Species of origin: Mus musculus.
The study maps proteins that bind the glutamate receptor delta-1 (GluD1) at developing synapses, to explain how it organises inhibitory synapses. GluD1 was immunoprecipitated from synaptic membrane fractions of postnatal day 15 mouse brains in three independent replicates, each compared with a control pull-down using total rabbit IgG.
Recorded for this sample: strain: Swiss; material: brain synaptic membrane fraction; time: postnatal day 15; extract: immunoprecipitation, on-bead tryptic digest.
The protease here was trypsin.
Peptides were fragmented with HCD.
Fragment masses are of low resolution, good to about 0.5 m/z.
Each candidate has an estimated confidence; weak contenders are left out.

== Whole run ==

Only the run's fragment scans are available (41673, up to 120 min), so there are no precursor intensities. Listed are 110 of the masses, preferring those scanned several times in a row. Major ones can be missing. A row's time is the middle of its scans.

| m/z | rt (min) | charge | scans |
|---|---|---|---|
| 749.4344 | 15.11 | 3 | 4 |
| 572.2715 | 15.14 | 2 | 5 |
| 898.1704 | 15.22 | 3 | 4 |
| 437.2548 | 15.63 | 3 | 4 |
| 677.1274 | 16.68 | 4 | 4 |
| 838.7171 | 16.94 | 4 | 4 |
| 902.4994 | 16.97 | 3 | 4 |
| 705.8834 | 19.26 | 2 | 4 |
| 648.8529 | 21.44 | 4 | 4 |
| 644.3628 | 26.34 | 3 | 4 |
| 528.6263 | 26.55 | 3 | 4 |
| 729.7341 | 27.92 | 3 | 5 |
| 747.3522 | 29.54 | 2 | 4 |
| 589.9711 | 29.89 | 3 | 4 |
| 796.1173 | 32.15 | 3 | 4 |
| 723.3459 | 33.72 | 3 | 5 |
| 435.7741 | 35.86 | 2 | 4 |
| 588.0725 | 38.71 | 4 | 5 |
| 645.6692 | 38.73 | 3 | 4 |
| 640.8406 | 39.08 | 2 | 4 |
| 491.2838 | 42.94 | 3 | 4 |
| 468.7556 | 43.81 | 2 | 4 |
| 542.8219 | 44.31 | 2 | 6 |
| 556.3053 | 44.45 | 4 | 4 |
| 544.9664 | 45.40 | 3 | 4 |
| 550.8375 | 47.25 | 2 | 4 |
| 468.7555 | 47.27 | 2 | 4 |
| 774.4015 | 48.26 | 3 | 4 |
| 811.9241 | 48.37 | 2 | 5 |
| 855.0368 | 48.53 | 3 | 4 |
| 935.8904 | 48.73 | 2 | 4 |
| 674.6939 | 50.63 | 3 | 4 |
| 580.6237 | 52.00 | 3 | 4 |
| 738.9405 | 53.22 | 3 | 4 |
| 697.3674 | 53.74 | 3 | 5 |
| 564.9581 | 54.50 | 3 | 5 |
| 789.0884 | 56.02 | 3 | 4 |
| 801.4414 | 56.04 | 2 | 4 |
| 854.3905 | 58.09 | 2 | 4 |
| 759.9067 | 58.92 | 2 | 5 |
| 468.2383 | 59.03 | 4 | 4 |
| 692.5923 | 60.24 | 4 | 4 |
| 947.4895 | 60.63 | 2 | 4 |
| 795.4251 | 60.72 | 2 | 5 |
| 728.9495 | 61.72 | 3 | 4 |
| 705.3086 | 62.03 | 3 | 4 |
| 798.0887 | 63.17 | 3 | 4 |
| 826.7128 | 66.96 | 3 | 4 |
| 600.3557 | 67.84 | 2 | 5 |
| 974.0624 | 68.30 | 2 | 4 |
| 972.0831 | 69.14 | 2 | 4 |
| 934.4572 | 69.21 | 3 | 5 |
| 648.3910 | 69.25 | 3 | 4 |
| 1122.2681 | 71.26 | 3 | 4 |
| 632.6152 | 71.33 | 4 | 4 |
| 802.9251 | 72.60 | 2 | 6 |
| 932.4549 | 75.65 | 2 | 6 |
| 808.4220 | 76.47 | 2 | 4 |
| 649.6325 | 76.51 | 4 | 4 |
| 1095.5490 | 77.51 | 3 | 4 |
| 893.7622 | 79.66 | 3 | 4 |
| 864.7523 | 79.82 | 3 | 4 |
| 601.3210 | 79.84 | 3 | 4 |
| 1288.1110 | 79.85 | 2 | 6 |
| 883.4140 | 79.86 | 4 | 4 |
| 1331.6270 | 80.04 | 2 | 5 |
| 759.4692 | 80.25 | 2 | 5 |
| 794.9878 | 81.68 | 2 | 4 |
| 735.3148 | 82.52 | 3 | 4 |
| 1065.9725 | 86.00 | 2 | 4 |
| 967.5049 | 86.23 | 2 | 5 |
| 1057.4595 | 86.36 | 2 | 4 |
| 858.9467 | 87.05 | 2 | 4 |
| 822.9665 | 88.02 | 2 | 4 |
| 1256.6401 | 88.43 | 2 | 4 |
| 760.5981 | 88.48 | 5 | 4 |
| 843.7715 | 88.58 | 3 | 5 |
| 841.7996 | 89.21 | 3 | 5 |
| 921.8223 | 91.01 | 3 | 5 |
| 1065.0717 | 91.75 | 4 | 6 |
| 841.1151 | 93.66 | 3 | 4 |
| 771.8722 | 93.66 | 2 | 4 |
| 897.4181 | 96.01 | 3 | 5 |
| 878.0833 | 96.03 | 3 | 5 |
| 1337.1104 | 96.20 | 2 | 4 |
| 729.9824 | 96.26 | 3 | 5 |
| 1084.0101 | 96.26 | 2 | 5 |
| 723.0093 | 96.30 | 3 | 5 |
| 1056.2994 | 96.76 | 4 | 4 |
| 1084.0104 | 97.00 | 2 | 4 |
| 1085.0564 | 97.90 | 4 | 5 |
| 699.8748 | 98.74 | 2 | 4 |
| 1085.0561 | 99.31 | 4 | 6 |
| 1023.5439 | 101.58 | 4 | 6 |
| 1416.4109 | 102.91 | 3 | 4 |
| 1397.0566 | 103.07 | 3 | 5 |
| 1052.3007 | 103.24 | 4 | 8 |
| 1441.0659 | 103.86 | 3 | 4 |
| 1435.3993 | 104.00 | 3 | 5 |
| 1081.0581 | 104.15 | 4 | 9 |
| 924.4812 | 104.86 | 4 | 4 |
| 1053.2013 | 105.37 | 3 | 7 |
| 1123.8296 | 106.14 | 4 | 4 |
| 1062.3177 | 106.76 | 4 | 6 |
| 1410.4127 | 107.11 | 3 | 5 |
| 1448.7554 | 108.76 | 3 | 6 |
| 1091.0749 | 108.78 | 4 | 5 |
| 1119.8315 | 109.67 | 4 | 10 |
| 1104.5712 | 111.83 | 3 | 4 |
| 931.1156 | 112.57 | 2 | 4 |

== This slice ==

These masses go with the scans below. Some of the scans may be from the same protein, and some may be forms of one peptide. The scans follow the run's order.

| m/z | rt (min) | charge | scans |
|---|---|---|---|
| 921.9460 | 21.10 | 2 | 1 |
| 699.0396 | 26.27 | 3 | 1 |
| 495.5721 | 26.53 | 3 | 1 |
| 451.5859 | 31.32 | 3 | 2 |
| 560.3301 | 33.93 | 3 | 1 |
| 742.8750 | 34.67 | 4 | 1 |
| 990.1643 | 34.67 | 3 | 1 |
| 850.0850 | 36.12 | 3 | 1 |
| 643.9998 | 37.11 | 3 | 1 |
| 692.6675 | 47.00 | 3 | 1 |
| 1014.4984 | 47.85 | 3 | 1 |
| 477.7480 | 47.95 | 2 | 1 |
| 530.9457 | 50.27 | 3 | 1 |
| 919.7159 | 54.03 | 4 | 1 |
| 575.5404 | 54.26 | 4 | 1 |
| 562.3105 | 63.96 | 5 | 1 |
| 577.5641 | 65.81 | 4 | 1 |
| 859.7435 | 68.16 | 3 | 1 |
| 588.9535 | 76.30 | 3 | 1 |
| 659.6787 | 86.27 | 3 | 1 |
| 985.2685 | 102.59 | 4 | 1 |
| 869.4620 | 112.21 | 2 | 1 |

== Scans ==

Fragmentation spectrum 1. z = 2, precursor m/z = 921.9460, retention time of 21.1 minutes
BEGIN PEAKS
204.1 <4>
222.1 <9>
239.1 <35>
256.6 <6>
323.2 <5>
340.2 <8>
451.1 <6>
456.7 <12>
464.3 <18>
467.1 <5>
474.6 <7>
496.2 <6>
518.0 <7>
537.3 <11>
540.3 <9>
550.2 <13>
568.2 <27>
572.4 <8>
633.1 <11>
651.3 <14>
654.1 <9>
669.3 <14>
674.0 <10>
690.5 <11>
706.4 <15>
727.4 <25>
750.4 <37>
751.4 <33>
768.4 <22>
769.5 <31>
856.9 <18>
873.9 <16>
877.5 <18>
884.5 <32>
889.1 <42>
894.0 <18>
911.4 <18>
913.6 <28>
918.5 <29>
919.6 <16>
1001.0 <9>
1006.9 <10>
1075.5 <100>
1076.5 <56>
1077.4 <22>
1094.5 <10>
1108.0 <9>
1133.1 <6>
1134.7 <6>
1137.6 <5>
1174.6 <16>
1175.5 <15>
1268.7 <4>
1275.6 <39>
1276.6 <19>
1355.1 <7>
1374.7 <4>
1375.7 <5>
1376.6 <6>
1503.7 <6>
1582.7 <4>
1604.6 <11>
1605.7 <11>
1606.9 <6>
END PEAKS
Assigned peaks: 222.1 -> b2-NH3 | 239.1 -> b2 | 323.2 -> b3-NH3 | 340.2 -> b3 | 451.1 -> b4-H2O | 540.3 -> a5 | 550.2 -> b5-H2O | 568.2 -> b5 | 651.3 -> b6-H2O | 669.3 -> b6 | 750.4 -> b7-H2O | 768.4 -> b7 | 877.5 -> y8 | 1075.5 -> y10 | 1076.5 -> y10 M+1 | 1174.6 -> y11 | 1175.5 -> y11 M+1 | 1275.6 -> y12 | 1276.6 -> y12 M+1 | 1374.7 -> y13 | 1503.7 -> y14 | 1604.6 -> y15 | 1605.7 -> y15 M+1
Sequence: THTEVTVPTSNGDQTQK
Match confidence: 0.90
Not ruled out: none

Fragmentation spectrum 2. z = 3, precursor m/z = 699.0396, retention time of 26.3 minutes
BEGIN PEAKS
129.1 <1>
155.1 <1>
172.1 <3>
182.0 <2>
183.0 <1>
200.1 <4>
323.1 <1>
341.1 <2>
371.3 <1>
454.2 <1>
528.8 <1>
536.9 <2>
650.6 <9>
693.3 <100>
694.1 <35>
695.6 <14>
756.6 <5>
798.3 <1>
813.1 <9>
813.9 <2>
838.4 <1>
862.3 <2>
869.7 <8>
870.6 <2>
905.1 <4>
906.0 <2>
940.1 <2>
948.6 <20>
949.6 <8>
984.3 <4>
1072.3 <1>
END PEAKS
Assigned peaks: 172.1 -> a2 | 200.1 -> b2 | 341.1 -> b4-NH3 | 536.9 -> y9²⁺ | 650.6 -> b18³⁺ or y18-H2O³⁺ | 693.3 -> p-H2O³⁺ | 756.6 -> y13²⁺ | 813.1 -> y14²⁺ | 869.7 -> y15²⁺ | 905.1 -> y16²⁺ | 948.6 -> y17²⁺ | 984.3 -> y18²⁺
Sequence: QASALIDRPAPHFERTASK
Match confidence: 0.90
Not ruled out: none

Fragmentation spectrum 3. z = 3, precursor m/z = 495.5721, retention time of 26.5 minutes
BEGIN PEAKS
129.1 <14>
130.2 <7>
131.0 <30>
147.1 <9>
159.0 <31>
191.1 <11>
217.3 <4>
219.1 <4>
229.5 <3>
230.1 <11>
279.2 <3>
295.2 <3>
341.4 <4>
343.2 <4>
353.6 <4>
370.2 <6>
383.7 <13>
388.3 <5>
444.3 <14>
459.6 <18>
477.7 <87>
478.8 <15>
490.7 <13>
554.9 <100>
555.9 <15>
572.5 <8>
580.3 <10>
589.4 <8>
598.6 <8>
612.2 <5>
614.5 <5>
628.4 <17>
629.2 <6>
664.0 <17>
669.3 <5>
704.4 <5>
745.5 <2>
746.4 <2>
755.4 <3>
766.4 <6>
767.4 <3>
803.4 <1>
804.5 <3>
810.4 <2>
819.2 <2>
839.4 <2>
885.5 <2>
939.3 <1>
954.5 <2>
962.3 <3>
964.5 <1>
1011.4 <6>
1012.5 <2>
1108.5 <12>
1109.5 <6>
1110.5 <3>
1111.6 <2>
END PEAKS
Assigned peaks: 129.1 -> y1-H2O | 131.0 -> a2 | 147.1 -> y1 | 159.0 -> b2 | 230.1 -> b3 | 343.2 -> y3 | 444.3 -> y4 | 477.7 -> y8²⁺ | 554.9 -> y10²⁺ | 628.4 -> y11²⁺ | 664.0 -> y12²⁺ | 839.4 -> y7 | 954.5 -> y8 | 1011.4 -> y9 | 1012.5 -> y9 M+1 | 1108.5 -> y10 | 1109.5 -> y10 M+1
Sequence: SAAFPGDHEETPVK
Match confidence: 0.99
Not ruled out: none

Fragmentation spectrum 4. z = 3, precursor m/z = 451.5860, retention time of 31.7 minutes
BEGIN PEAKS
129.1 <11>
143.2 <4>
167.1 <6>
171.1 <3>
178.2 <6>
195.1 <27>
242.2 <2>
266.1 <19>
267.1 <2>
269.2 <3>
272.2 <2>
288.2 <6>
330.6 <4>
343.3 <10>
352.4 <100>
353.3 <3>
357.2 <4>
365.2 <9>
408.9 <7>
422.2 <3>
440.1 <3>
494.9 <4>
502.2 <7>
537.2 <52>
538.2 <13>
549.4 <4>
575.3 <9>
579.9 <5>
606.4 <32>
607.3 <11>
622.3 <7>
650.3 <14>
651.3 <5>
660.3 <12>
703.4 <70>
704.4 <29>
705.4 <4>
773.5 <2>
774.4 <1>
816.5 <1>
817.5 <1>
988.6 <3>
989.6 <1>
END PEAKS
Assigned peaks: 129.1 -> y1-H2O | 167.1 -> a2 | 195.1 -> b2 | 266.1 -> b3 | 269.2 -> b6²⁺ | 343.3 -> y6-H2O²⁺ | 352.4 -> y6²⁺ | 365.2 -> b4 | 408.9 -> y7²⁺ | 422.2 -> b5 | 494.9 -> y9²⁺ | 537.2 -> b6 | 538.2 -> b6 M+1 | 549.4 -> y4 | 579.9 -> y11²⁺ | 606.4 -> y5 | 607.3 -> y5 M+1 | 650.3 -> b7 | 651.3 -> b7 M+1 | 703.4 -> y6 | 704.4 -> y6 M+1 | 816.5 -> y7 | 988.6 -> y9 | 989.6 -> y9 M+1
Sequence: GHAVGDIPGVRFK
Match confidence: 0.99
Not ruled out: none

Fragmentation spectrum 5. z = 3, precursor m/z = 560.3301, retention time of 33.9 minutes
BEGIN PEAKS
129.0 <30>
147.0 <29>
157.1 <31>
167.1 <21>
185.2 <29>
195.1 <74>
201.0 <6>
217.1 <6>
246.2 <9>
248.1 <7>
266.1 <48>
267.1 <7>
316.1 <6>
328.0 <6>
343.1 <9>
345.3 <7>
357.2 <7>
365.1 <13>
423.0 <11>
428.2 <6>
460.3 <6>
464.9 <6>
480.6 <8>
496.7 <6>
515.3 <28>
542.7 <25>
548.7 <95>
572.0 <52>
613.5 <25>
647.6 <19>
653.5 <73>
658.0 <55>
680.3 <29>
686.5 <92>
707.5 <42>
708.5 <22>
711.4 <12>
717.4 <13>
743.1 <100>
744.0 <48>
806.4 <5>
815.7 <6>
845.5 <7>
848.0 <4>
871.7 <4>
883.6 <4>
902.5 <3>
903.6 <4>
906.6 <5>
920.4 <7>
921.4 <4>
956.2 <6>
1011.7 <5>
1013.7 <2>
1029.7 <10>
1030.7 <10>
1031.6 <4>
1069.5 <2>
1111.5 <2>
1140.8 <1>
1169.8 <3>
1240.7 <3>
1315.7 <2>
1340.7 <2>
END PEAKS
Against scan 4, the neutral mass is about 326.23 Da heavier. Recurring here: scan 4's b2, b3 and b4. Shifted by that mass, divided by the ion's charge: that scan's y6 to 1029.7 (y9 here), y6²⁺ to 515.3 (y9²⁺ here), y7²⁺ to 572.0 (y10²⁺ here), y9²⁺ to 658.0 (y12²⁺ here), y11²⁺ to 743.1 (y14²⁺ here).
Assigned peaks: 129.0 -> y1-H2O | 147.0 -> y1 | 167.1 -> a2 | 195.1 -> b2 | 246.2 -> y2 | 248.1 -> b3-H2O | 266.1 -> b3 | 345.3 -> y3 | 365.1 -> b4 | 515.3 -> y9²⁺ | 572.0 -> y10²⁺ | 658.0 -> y12²⁺ | 707.5 -> y13²⁺ | 717.4 -> b14²⁺ | 743.1 -> y14²⁺ | 903.6 -> b10 | 1029.7 -> y9 | 1240.7 -> y11-NH3
Sequence: GHAVGDIPGVRFKVVK
Match confidence: 0.99
Not ruled out: none

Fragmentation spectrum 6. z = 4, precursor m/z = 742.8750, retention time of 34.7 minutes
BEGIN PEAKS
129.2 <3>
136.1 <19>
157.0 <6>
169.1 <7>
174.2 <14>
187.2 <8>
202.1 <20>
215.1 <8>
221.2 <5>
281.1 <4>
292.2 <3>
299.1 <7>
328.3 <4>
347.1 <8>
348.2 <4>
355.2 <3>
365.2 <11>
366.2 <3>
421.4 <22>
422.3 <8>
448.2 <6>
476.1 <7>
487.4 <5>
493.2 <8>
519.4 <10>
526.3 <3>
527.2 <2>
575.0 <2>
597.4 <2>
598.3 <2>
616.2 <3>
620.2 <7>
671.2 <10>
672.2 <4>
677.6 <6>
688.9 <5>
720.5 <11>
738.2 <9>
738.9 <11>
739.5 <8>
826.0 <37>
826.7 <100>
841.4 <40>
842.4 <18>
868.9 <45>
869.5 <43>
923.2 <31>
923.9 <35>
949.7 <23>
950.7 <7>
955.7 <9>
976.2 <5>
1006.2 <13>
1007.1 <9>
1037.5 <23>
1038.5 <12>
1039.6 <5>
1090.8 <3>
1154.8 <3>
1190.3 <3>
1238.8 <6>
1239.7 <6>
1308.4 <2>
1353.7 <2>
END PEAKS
Assigned peaks: 129.2 -> y1-H2O | 136.1 -> Imm-Y | 174.2 -> a2 | 202.1 -> b2 | 347.1 -> b3-H2O | 365.2 -> b3 | 366.2 -> b3 M+1 | 421.4 -> y7²⁺ | 476.1 -> b5-NH3 | 487.4 -> y4 | 493.2 -> b5 | 519.4 -> y9²⁺ | 616.2 -> y5 | 677.6 -> y12²⁺ | 688.9 -> y18³⁺ | 826.0 -> y22³⁺ | 841.4 -> y7 | 842.4 -> y7 M+1 | 868.9 -> y24³⁺ | 923.2 -> y25³⁺ | 976.2 -> y17²⁺ | 1006.2 -> b19-H2O²⁺ | 1037.5 -> y9 | 1038.5 -> y9 M+1 | 1154.8 -> y20²⁺ | 1190.3 -> y21²⁺ | 1238.8 -> y22²⁺ | 1353.7 -> y12
Sequence: NSYGAPAEDIKQNQVSTQPVPQEPSRK
Match confidence: 0.99
Not ruled out: none

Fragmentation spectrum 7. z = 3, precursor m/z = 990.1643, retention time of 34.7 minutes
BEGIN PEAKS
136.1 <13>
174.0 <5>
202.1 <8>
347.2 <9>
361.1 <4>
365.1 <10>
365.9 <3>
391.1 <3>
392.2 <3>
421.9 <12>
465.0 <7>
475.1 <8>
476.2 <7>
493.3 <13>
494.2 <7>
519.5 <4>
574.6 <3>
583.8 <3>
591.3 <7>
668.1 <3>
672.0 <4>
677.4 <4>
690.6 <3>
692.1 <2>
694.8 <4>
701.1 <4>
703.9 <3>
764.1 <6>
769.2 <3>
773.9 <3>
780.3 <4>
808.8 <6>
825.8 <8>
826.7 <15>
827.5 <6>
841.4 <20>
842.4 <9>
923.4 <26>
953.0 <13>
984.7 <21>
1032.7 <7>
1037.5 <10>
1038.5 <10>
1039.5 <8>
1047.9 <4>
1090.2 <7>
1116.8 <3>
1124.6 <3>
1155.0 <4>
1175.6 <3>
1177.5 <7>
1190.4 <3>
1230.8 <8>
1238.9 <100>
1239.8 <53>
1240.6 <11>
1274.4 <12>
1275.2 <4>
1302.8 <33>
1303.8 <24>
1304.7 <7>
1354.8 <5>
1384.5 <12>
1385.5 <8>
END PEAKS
The same neutral mass as scan 6, in a different charge state and at about the same time. Recurring here: that scan's b2, b3, b5, y7, y9, y12²⁺, y21²⁺ and y22²⁺.
Assigned peaks: 136.1 -> Imm-Y | 174.0 -> a2 | 202.1 -> b2 | 347.2 -> b3-H2O | 365.1 -> b3 | 365.9 -> b3 M+1 | 475.1 -> b5-H2O | 493.3 -> b5 | 677.4 -> y12²⁺ | 694.8 -> b13²⁺ | 841.4 -> y7 | 842.4 -> y7 M+1 | 923.4 -> y8-NH3 or y25³⁺ | 1032.7 -> y18²⁺ | 1037.5 -> y9 | 1090.2 -> y19²⁺ | 1190.4 -> y21²⁺ | 1238.9 -> y22²⁺ | 1274.4 -> y23²⁺ | 1302.8 -> y24²⁺ | 1384.5 -> y25²⁺
Sequence: NSYGAPAEDIKQNQVSTQPVPQEPSRK
Match confidence: 0.99
Not ruled out: none

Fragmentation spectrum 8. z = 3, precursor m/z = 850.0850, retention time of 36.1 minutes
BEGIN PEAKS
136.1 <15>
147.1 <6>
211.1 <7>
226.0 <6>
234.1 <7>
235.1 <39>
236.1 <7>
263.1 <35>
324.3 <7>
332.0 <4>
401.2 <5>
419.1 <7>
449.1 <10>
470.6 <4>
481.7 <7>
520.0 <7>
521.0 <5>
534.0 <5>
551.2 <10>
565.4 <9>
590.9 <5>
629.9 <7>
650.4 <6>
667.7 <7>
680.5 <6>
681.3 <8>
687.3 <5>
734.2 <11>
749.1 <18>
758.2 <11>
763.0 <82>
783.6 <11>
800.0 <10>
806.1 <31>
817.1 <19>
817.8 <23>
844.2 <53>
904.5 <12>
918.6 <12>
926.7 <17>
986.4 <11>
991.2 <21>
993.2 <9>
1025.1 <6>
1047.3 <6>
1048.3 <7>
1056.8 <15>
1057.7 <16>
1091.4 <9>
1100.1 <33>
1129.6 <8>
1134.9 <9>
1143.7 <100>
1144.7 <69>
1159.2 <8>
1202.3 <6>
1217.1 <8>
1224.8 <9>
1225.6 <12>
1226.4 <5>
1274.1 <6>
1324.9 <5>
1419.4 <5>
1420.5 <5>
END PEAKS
Assigned peaks: 136.1 -> Imm-Y | 147.1 -> y1 | 234.1 -> y2 | 235.1 -> a2 | 263.1 -> b2 | 332.0 -> b3-H2O | 419.1 -> b4-H2O | 449.1 -> y5 | 520.0 -> y6 | 565.4 -> y12²⁺ | 629.9 -> y13²⁺ | 806.1 -> y16²⁺ | 817.1 -> y23³⁺ | 844.2 -> p-H2O³⁺ | 904.5 -> y10 | 926.7 -> y18²⁺ | 991.2 -> y19²⁺ | 1056.8 -> y20²⁺ | 1100.1 -> y21²⁺ | 1129.6 -> y12 | 1143.7 -> y22²⁺ | 1224.8 -> y23²⁺ | 1419.4 -> b12 | 1420.5 -> b12 M+1
Sequence: VYSSMEQLSQHEPKTPVSASGASK
Match confidence: 0.99
Not ruled out: none

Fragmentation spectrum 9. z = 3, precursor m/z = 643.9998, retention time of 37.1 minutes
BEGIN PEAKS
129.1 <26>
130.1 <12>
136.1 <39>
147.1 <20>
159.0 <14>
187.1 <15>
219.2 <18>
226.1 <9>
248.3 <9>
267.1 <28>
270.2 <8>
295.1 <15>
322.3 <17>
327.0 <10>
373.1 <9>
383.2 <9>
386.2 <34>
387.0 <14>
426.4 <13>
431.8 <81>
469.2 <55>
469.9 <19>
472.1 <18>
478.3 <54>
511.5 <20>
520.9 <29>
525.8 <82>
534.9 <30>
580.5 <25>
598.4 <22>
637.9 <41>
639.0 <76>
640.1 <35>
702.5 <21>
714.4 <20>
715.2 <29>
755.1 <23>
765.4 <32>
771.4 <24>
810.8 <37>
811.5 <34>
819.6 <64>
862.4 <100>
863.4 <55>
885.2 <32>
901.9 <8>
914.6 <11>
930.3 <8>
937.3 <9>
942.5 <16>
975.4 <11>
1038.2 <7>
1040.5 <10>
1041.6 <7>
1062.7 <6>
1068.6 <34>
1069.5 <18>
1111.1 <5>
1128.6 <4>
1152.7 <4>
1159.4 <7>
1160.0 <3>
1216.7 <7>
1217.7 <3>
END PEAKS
Assigned peaks: 129.1 -> a1 or y1-H2O | 136.1 -> Imm-Y | 147.1 -> y1 | 248.3 -> y2 | 322.3 -> b5²⁺ | 373.1 -> b3-H2O | 386.2 -> b7²⁺ | 431.8 -> y8²⁺ | 525.8 -> b10-H2O²⁺ | 534.9 -> b10²⁺ | 580.5 -> y11²⁺ | 637.9 -> p-H2O³⁺ | 714.4 -> b6 | 765.4 -> y7 | 771.4 -> b7 | 862.4 -> y8 | 863.4 -> y8 M+1 | 975.4 -> y9 | 1062.7 -> y10 | 1068.6 -> b10 | 1069.5 -> b10 M+1 | 1159.4 -> y11 | 1216.7 -> y12 | 1217.7 -> y12 M+1
Sequence: RFSDHAGPSIPPAVSYTK
Match confidence: 0.99
Not ruled out: none

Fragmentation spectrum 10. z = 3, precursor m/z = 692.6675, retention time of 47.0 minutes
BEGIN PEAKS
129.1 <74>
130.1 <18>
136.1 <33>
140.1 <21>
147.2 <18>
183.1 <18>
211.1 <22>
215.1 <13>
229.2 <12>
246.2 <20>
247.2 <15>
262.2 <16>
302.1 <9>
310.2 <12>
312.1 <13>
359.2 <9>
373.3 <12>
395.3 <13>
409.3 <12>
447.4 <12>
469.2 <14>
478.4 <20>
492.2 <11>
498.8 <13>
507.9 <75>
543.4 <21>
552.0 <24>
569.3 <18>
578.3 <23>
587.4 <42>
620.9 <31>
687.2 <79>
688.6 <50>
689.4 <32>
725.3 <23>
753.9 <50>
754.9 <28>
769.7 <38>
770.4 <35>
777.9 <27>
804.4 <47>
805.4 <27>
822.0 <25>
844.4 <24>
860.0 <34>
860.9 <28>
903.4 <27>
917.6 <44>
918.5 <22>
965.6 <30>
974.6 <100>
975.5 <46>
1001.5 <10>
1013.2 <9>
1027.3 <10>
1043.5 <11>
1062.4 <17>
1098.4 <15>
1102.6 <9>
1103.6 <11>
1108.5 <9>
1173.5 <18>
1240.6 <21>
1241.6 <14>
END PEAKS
Assigned peaks: 129.1 -> y1-H2O | 147.2 -> y1 | 215.1 -> a2 | 262.2 -> y2 | 447.4 -> y11³⁺ | 507.9 -> y8²⁺ | 620.9 -> y10²⁺ | 917.6 -> y7 or y15²⁺ | 965.6 -> b16²⁺ | 974.6 -> y16²⁺ | 1062.4 -> b9 | 1240.6 -> y10 | 1241.6 -> y10 M+1
Sequence: KNFMESVPEPRPSEWDK
Match confidence: 0.90
Not ruled out: none

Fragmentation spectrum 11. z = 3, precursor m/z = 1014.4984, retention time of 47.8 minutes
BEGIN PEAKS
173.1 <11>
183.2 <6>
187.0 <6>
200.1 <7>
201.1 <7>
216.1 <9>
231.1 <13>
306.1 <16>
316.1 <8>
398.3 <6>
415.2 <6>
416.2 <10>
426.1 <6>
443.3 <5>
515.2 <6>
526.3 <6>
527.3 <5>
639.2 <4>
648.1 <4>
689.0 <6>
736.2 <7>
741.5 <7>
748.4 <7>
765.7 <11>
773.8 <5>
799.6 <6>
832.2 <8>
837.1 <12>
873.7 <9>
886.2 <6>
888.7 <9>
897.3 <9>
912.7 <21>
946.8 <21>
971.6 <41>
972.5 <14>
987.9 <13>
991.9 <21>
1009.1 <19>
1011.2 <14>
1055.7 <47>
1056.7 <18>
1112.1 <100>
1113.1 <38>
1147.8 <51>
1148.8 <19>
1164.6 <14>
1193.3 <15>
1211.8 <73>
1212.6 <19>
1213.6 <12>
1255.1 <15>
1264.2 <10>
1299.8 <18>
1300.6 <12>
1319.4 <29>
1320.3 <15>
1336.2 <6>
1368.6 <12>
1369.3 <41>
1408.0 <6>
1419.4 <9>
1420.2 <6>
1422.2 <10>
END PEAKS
Assigned peaks: 173.1 -> a2 | 183.2 -> b2-H2O | 306.1 -> y3 | 316.1 -> b3 | 416.2 -> a5 | 426.1 -> b5-H2O | 639.2 -> b8-H2O | 748.4 -> y7 | 765.7 -> b24³⁺ | 837.1 -> b26³⁺ or y25-H2O³⁺ | 946.8 -> b29³⁺ | 971.6 -> b20²⁺ | 1011.2 -> b21-H2O²⁺ | 1055.7 -> b22²⁺ | 1112.1 -> b23²⁺ | 1147.8 -> b24²⁺ | 1193.3 -> y23²⁺ | 1211.8 -> b25²⁺ | 1255.1 -> b26²⁺ or y25-H2O²⁺ | 1264.2 -> y25²⁺ | 1299.8 -> y26²⁺ | 1319.4 -> b27²⁺ | 1368.6 -> b28²⁺ | 1419.4 -> b29²⁺
Sequence: SLDGAAAAESTDRSPRPTSAPAIAQSQVTEG
Match confidence: 0.99
Not ruled out: none

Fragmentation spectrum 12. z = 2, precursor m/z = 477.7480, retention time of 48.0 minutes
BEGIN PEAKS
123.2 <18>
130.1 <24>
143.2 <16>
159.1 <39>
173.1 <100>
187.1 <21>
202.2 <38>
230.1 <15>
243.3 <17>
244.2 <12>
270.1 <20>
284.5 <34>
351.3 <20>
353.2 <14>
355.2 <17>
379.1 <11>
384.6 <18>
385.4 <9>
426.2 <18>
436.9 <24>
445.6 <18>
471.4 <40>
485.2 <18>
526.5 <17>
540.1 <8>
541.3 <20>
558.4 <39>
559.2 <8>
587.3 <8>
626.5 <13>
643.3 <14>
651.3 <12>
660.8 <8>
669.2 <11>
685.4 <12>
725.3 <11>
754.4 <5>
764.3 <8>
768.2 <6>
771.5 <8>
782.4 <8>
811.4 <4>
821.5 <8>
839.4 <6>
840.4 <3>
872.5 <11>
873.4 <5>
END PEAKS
Assigned peaks: 159.1 -> b2 | 173.1 -> y2 | 202.2 -> a3 | 230.1 -> b3 | 355.2 -> y4-H2O | 426.2 -> y5-H2O | 541.3 -> y6 | 651.3 -> b8-H2O | 669.2 -> b8 | 725.3 -> y8 | 754.4 -> a9 | 764.3 -> b9-H2O | 782.4 -> b9 | 811.4 -> a10 | 821.5 -> b10-H2O | 839.4 -> b10 | 840.4 -> b10 M+1
Sequence: TGAPSPASLGP
Match confidence: 0.99
Not ruled out: none

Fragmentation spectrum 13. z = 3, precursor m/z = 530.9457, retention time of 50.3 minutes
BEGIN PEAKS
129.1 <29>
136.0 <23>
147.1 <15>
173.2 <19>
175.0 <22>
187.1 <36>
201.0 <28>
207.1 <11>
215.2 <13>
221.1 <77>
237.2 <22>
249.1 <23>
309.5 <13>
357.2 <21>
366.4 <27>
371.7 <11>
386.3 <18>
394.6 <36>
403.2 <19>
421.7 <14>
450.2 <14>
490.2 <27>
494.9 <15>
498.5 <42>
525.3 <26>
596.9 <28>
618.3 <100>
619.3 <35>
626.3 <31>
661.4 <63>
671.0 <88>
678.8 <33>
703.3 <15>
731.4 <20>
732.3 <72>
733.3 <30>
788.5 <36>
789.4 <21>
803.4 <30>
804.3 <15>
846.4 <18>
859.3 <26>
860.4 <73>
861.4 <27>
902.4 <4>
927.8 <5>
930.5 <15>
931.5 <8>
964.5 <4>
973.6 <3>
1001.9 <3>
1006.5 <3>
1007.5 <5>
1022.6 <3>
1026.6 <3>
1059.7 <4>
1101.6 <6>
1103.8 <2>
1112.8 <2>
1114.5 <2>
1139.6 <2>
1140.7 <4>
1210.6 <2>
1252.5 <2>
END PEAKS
Assigned peaks: 129.1 -> a1 | 136.0 -> b2²⁺ | 175.0 -> y1 | 309.5 -> b5²⁺ | 357.2 -> b3 | 366.4 -> b6²⁺ | 394.6 -> b7²⁺ | 403.2 -> y3 | 525.3 -> p-H2O³⁺ | 618.3 -> b5 | 619.3 -> b5 M+1 | 661.4 -> y5 or y12²⁺ | 731.4 -> b6 | 732.3 -> y6 | 733.3 -> y6 M+1 | 788.5 -> b7 | 789.4 -> b7 M+1 | 803.4 -> y7 | 804.3 -> y7 M+1 | 859.3 -> b8 | 860.4 -> y8 | 861.4 -> y8 M+1 | 930.5 -> b9 | 931.5 -> b9 M+1 | 973.6 -> y9 | 1059.7 -> b10
Sequence: RISFNLGAAEEVER
Match confidence: 0.99
Not ruled out: none

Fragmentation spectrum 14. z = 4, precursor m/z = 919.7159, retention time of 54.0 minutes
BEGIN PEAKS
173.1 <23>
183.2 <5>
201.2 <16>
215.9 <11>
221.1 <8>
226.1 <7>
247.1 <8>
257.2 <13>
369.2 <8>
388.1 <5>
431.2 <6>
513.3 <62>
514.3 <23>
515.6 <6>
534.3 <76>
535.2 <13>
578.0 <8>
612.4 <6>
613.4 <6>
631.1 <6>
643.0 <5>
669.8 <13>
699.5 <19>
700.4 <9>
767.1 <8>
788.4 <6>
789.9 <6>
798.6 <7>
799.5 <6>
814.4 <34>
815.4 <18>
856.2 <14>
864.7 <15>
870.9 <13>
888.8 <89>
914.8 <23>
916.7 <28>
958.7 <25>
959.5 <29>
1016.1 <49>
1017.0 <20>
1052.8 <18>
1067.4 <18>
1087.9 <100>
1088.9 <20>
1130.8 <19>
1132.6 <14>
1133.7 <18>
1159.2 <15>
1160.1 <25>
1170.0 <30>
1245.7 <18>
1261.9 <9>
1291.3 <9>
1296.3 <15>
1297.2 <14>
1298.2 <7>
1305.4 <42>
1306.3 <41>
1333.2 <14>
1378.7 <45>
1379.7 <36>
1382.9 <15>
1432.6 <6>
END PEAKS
Assigned peaks: 173.1 -> a2 | 183.2 -> b2-H2O | 201.2 -> b2 | 257.2 -> y4²⁺ | 388.1 -> a4 | 513.3 -> y4 | 514.3 -> y4 M+1 | 534.3 -> y10²⁺ | 578.0 -> y11²⁺ | 612.4 -> y5 | 631.1 -> b6 | 669.8 -> y13²⁺ | 699.5 -> y6 | 700.4 -> y6 M+1 | 814.4 -> y7 | 815.4 -> y7 M+1 | 856.2 -> y25³⁺ | 888.8 -> y26³⁺ | 958.7 -> y28³⁺ | 1016.1 -> y30³⁺ | 1067.4 -> y10 | 1087.9 -> y32³⁺ or b33³⁺ | 1170.0 -> b23²⁺ | 1261.9 -> b25²⁺ | 1296.3 -> b26-H2O²⁺ | 1305.4 -> b26²⁺
Sequence: SLSQSQGDPLPPAHTGTFRTSTAPSSPGVDSVPLQR
Match confidence: 0.90
Not ruled out: none

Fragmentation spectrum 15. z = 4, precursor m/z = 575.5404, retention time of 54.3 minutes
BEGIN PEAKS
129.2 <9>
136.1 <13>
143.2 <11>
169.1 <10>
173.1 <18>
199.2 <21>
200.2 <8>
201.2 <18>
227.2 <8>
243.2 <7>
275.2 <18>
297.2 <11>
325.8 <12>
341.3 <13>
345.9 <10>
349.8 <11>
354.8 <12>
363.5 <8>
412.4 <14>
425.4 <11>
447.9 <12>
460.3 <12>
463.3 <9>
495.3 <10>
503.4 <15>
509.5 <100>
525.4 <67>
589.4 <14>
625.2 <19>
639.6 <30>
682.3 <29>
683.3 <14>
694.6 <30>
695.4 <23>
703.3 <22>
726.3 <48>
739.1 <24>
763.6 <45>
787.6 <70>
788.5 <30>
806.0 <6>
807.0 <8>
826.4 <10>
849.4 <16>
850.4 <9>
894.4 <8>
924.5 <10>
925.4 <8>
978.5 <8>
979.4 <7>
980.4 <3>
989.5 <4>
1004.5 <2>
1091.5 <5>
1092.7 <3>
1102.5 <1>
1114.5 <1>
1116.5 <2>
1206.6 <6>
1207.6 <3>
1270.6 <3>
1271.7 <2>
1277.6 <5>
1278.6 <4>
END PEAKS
Assigned peaks: 129.2 -> y1-H2O | 136.1 -> Imm-Y | 275.2 -> y2 | 412.4 -> b7²⁺ | 425.4 -> y7²⁺ | 447.9 -> b8²⁺ | 460.3 -> y4 | 525.4 -> y14³⁺ | 589.4 -> y5 | 625.2 -> b5 | 639.6 -> y11²⁺ | 694.6 -> y12-H2O²⁺ | 703.3 -> y12²⁺ | 726.3 -> b6 | 739.1 -> y13²⁺ | 787.6 -> y14²⁺ | 849.4 -> y7 | 850.4 -> y7 M+1 | 894.4 -> b8 | 978.5 -> y8 | 1091.5 -> y9 | 1092.7 -> y9 M+1 | 1206.6 -> y10 | 1207.6 -> y10 M+1 | 1277.6 -> y11 | 1278.6 -> y11 M+1
Sequence: SYRSMTPAQADLEFLENAKK
Match confidence: 0.99
Not ruled out: none

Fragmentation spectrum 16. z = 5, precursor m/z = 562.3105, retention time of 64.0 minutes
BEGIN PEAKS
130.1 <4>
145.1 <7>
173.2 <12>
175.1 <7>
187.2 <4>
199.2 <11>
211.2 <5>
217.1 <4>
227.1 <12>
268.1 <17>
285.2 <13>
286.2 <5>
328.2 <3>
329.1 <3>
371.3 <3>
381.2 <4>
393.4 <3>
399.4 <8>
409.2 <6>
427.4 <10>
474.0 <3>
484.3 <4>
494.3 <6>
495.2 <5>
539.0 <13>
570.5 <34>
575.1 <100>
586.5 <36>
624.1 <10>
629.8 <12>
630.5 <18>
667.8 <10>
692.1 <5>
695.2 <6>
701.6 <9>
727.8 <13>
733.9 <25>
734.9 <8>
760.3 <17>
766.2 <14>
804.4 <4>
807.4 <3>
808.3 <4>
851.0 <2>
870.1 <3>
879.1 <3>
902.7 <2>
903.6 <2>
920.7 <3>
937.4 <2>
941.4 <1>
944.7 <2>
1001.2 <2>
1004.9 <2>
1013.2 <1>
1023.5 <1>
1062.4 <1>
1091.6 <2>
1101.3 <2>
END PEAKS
Assigned peaks: 145.1 -> a2 | 173.2 -> b2 | 175.1 -> y1 | 268.1 -> b3-H2O | 381.2 -> b4-H2O | 399.4 -> b4 | 427.4 -> y6²⁺ or y3-NH3 | 494.3 -> b5-H2O | 539.0 -> y13³⁺ | 586.5 -> y15³⁺ | 667.8 -> y17³⁺ | 701.6 -> y18³⁺ | 733.9 -> y19³⁺ | 760.3 -> y20-H2O³⁺ | 766.2 -> y20³⁺ | 807.4 -> b8 | 808.3 -> y13²⁺ | 870.1 -> y15-H2O²⁺ | 879.1 -> y15²⁺ | 902.7 -> b9-H2O | 903.6 -> b9-H2O M+1 | 1001.2 -> y17²⁺
Sequence: ATLLLPPTLMAASSEDDIDRRPIRR
Match confidence: 0.99
Not ruled out: none

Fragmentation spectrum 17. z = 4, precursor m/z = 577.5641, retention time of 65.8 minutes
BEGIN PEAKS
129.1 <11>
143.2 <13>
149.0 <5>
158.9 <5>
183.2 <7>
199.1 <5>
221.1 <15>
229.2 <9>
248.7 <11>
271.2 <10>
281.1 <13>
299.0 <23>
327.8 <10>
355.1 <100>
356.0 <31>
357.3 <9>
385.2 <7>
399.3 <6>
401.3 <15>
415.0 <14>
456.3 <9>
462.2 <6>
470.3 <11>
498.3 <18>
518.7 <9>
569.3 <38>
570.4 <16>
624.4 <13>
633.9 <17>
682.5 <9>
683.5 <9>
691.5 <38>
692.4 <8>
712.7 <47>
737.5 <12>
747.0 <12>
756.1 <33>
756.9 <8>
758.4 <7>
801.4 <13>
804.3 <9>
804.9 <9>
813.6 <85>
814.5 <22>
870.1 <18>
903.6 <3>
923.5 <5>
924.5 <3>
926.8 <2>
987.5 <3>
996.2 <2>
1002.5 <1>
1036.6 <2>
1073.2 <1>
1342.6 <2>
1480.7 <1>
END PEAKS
Assigned peaks: 129.1 -> y1-H2O | 158.9 -> Imm-W | 221.1 -> y3²⁺ | 399.3 -> b7²⁺ | 456.3 -> b4 | 462.2 -> y7²⁺ | 518.7 -> y8²⁺ | 569.3 -> b5 | 570.4 -> b5 M+1 | 624.4 -> y5 | 633.9 -> y10²⁺ | 682.5 -> b6 | 691.5 -> y11²⁺ | 737.5 -> y6 | 747.0 -> y12-H2O²⁺ | 756.1 -> y12²⁺ | 813.6 -> y13²⁺ | 870.1 -> y14²⁺ | 923.5 -> y7 | 924.5 -> y7 M+1 | 1036.6 -> y8
Sequence: VKEVLLDEDDDLWIALRHK
Match confidence: 0.99
Not ruled out: none

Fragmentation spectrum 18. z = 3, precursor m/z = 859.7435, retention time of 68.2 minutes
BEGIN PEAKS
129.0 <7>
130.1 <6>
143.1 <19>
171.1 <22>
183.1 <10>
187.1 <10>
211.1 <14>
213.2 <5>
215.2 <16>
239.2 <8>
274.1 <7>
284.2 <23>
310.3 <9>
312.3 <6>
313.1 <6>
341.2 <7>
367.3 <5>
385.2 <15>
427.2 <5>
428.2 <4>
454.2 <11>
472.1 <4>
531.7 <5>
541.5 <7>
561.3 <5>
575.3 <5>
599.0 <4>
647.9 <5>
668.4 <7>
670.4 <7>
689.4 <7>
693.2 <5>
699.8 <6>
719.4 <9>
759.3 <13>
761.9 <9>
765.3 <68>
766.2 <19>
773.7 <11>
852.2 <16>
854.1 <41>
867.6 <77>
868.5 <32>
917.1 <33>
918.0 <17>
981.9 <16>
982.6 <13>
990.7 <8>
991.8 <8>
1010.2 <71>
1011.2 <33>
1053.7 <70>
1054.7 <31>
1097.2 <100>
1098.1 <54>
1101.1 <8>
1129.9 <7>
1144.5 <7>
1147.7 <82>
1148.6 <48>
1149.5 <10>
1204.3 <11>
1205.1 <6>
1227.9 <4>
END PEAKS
Assigned peaks: 129.0 -> y1-H2O | 143.1 -> a2 | 171.1 -> b2 | 284.2 -> b3 | 310.3 -> y2 | 367.3 -> b4-H2O | 385.2 -> b4 | 454.2 -> b5-H2O | 472.1 -> b5 | 699.8 -> b15²⁺ | 765.3 -> y21³⁺ | 854.1 -> p-H2O³⁺ | 867.6 -> y15²⁺ | 917.1 -> y16²⁺ | 981.9 -> y17²⁺ | 1010.2 -> y18²⁺ | 1053.7 -> y19²⁺ | 1097.2 -> y20²⁺ | 1147.7 -> y21²⁺ | 1204.3 -> y22²⁺
Sequence: GLLTSSGEVPDDLGGRSDFYNSYK
Match confidence: 0.90
Not ruled out: none

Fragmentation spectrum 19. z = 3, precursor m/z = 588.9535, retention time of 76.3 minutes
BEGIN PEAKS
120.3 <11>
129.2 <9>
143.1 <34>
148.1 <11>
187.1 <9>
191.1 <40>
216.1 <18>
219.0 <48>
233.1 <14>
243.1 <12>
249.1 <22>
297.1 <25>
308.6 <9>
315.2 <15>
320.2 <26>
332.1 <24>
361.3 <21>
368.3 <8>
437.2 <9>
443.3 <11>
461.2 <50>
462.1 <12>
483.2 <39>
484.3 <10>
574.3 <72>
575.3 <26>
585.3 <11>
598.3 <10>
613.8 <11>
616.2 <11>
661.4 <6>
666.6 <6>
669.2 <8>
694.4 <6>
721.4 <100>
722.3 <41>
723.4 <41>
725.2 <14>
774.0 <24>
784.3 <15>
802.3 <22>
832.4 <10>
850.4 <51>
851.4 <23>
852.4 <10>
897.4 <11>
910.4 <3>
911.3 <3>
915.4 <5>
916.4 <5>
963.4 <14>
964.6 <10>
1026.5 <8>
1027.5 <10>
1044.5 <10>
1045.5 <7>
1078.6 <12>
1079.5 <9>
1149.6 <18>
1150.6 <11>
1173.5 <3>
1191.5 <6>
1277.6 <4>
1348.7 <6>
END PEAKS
Assigned peaks: 191.1 -> a2 | 219.0 -> b2 | 308.6 -> b6²⁺ | 315.2 -> y3-NH3 | 320.2 -> b3 | 332.1 -> y3 | 361.3 -> y6²⁺ | 443.3 -> y4-H2O | 461.2 -> y4 | 462.1 -> y4 M+1 | 574.3 -> y5 | 598.3 -> b6-H2O | 616.2 -> b6 | 669.2 -> b7-H2O | 721.4 -> y6 | 722.3 -> y6 M+1 | 723.4 -> y13²⁺ | 774.0 -> y14²⁺ | 784.3 -> b8-H2O | 802.3 -> b8 | 832.4 -> y7-H2O | 850.4 -> y7 | 851.4 -> y7 M+1 | 897.4 -> b9-H2O | 915.4 -> b9 | 963.4 -> y8 | 964.6 -> y8 M+1 | 1026.5 -> b10-H2O | 1044.5 -> b10 | 1045.5 -> b10 M+1 | 1078.6 -> y9 | 1079.5 -> y9 M+1 | 1149.6 -> y10 | 1150.6 -> y10 M+1 | 1173.5 -> b11-H2O | 1191.5 -> b11 | 1277.6 -> y11 | 1348.7 -> y12
Sequence: SMTPAQADLEFLENAK
Match confidence: 0.99
Not ruled out: none

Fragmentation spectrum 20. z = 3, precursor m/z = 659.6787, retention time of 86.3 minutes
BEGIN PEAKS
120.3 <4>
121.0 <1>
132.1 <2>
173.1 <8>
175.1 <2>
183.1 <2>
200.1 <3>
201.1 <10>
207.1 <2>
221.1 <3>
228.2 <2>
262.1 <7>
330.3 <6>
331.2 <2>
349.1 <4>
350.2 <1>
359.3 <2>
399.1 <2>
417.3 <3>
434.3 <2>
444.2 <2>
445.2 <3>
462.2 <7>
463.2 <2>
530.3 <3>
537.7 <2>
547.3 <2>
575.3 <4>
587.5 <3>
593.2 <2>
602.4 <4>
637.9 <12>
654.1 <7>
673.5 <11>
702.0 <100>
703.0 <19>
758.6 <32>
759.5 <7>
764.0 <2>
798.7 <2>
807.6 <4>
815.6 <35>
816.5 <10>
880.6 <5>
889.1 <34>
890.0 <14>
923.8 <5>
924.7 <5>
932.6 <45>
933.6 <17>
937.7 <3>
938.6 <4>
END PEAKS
Assigned peaks: 173.1 -> a2 | 175.1 -> y1 | 183.1 -> b2-H2O | 201.1 -> b2 | 444.2 -> b4-H2O | 445.2 -> b4-NH3 | 462.2 -> b4 | 463.2 -> b4 M+1 | 537.7 -> y9²⁺ | 575.3 -> b5 | 602.4 -> y10²⁺ | 637.9 -> y11²⁺ | 673.5 -> y12²⁺ | 702.0 -> y13²⁺ | 758.6 -> y14²⁺ | 815.6 -> y15²⁺ | 889.1 -> y16²⁺ | 932.6 -> y17²⁺
Sequence: ISFNLGAAEEVERLAAMR
Match confidence: 0.99
Not ruled out: none

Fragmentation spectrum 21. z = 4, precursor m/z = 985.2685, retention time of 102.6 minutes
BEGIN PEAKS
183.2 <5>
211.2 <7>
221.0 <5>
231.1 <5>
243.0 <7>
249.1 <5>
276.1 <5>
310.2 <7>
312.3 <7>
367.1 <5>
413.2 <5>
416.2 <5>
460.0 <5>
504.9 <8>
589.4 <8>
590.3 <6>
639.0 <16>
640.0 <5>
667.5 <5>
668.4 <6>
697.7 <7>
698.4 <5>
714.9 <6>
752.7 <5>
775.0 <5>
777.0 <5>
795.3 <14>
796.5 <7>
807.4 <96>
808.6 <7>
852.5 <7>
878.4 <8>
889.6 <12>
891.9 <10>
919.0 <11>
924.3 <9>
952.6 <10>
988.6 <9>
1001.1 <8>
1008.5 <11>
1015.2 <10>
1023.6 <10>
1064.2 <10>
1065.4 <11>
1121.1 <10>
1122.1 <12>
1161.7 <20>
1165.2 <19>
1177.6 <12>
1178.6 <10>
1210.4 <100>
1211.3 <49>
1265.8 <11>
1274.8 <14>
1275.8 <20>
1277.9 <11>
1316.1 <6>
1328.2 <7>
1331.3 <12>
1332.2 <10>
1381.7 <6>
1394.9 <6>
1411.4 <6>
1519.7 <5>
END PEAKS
Assigned peaks: 276.1 -> b3 | 416.2 -> y4 | 807.4 -> y22³⁺ | 1064.2 -> b11 | 1065.4 -> b21²⁺ | 1161.7 -> y21²⁺ | 1177.6 -> b12 or y33-H2O³⁺ | 1210.4 -> y22²⁺ | 1274.8 -> y23²⁺ | 1331.3 -> y24²⁺
Sequence: AFGLSEASETALVLEPPVVSMEVQESHVLETLKPATK selected as M+1
Match confidence: 0.75
Not ruled out: none

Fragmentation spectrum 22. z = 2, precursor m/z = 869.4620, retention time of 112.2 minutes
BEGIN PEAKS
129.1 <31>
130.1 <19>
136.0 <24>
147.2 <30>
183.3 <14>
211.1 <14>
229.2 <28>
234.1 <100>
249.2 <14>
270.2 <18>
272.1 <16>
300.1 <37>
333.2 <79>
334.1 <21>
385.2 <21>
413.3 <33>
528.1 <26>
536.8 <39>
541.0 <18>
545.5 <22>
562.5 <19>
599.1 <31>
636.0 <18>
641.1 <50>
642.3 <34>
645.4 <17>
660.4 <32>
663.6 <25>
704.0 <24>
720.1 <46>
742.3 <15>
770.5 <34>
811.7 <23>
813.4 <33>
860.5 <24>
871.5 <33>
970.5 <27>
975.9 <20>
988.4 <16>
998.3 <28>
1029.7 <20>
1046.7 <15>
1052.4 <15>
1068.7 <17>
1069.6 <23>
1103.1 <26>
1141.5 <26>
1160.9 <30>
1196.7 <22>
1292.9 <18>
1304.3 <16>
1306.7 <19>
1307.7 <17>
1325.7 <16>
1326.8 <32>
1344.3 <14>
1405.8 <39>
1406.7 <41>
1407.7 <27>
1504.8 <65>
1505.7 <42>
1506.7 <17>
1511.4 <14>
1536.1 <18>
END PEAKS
Assigned peaks: 129.1 -> y1-H2O | 147.2 -> y1 | 234.1 -> y2 | 272.1 -> a3 | 300.1 -> b3 | 333.2 -> y3 | 385.2 -> a4 | 413.3 -> b4 | 536.8 -> b9²⁺ | 562.5 -> y5-NH3 | 599.1 -> y10²⁺ | 663.6 -> y11²⁺ | 720.1 -> y12²⁺ | 813.4 -> y14²⁺ | 860.5 -> p-H2O²⁺ | 1068.7 -> y9 | 1141.5 -> b10-H2O | 1196.7 -> y10 | 1306.7 -> b11 | 1307.7 -> b11 M+1 | 1325.7 -> y11 | 1405.8 -> b12 | 1406.7 -> b12 M+1 | 1504.8 -> b13 | 1505.7 -> b13 M+1
Sequence: [+42.0106]-AADIEQVFRSFVVSK
Match confidence: 0.99
Not ruled out: none

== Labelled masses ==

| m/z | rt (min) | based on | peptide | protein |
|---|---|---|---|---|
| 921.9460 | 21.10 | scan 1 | THTEVTVPTSNGDQTQK | Epb41 |
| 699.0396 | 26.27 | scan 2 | QASALIDRPAPHFERTASK | Epb41 |
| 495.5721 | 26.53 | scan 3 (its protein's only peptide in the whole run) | SAAFPGDHEETPVK | Phactr1 (rests on one peptide) |
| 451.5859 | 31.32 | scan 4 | GHAVGDIPGVRFK | Rps23 |
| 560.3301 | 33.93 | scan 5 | GHAVGDIPGVRFKVVK | Rps23 |
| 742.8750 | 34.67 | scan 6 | NSYGAPAEDIKQNQVSTQPVPQEPSRK | Ctnnd2 |
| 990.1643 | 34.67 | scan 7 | NSYGAPAEDIKQNQVSTQPVPQEPSRK | Ctnnd2 |
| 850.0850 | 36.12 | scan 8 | VYSSMEQLSQHEPKTPVSASGASK | Mast1 |
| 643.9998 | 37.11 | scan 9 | RFSDHAGPSIPPAVSYTK | Mark1 |
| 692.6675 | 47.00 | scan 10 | KNFMESVPEPRPSEWDK | Epb41 |
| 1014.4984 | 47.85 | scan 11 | SLDGAAAAESTDRSPRPTSAPAIAQSQVTEG | Epb41 |
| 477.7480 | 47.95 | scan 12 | TGAPSPASLGP | Mast1 |
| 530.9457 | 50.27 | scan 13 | RISFNLGAAEEVER | Phactr1 |
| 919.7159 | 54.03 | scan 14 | SLSQSQGDPLPPAHTGTFRTSTAPSSPGVDSVPLQR | Ctnnd2 |
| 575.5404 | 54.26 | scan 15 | SYRSMTPAQADLEFLENAKK | Epb41 |
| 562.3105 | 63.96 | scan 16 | ATLLLPPTLMAASSEDDIDRRPIRR | Phactr1 |
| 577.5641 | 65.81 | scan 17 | VKEVLLDEDDDLWIALRHK | Stxbp1 |
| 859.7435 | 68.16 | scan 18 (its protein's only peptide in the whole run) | GLLTSSGEVPDDLGGRSDFYNSYK | Ttc14 (rests on one peptide) |
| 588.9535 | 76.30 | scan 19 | SMTPAQADLEFLENAK | Epb41 |
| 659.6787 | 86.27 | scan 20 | ISFNLGAAEEVERLAAMR | Phactr1 |
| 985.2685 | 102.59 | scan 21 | AFGLSEASETALVLEPPVVSMEVQESHVLETLKPATK selected as M+1 (uncertain) | Son, if the peptide is right |
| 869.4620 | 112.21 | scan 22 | [+42.0106]-AADIEQVFRSFVVSK | Son |

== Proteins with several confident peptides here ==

- Scans 1, 2, 10, 11, 15 and 19: 6 peptides of Protein 4.1 (Epb41, P48193). These scans cover residues 374-393, 520-538, 543-573, 613-629 and 684-700 of its 858 residues.
- Scans 4 and 5: 2 peptides of Small ribosomal subunit protein uS12 (Rps23, P62267). These scans cover residues 109-124 of its 143 residues.
- Scans 6, 7 and 14: 2 peptides of Catenin delta-2 (Ctnnd2, O35927). These scans cover residues 433-468 and 1148-1174 of its 1247 residues.
- Scans 8 and 12: 2 peptides of Microtubule-associated serine/threonine-protein kinase 1 (Mast1, Q9R1L5). These scans cover residues 716-739 and 1560-1570 of its 1570 residues.
- Scans 13, 16 and 20: 3 peptides of Phosphatase and actin regulator 1 (Phactr1, Q2M3X8). These scans cover residues 38-62 and 76-94 of its 580 residues.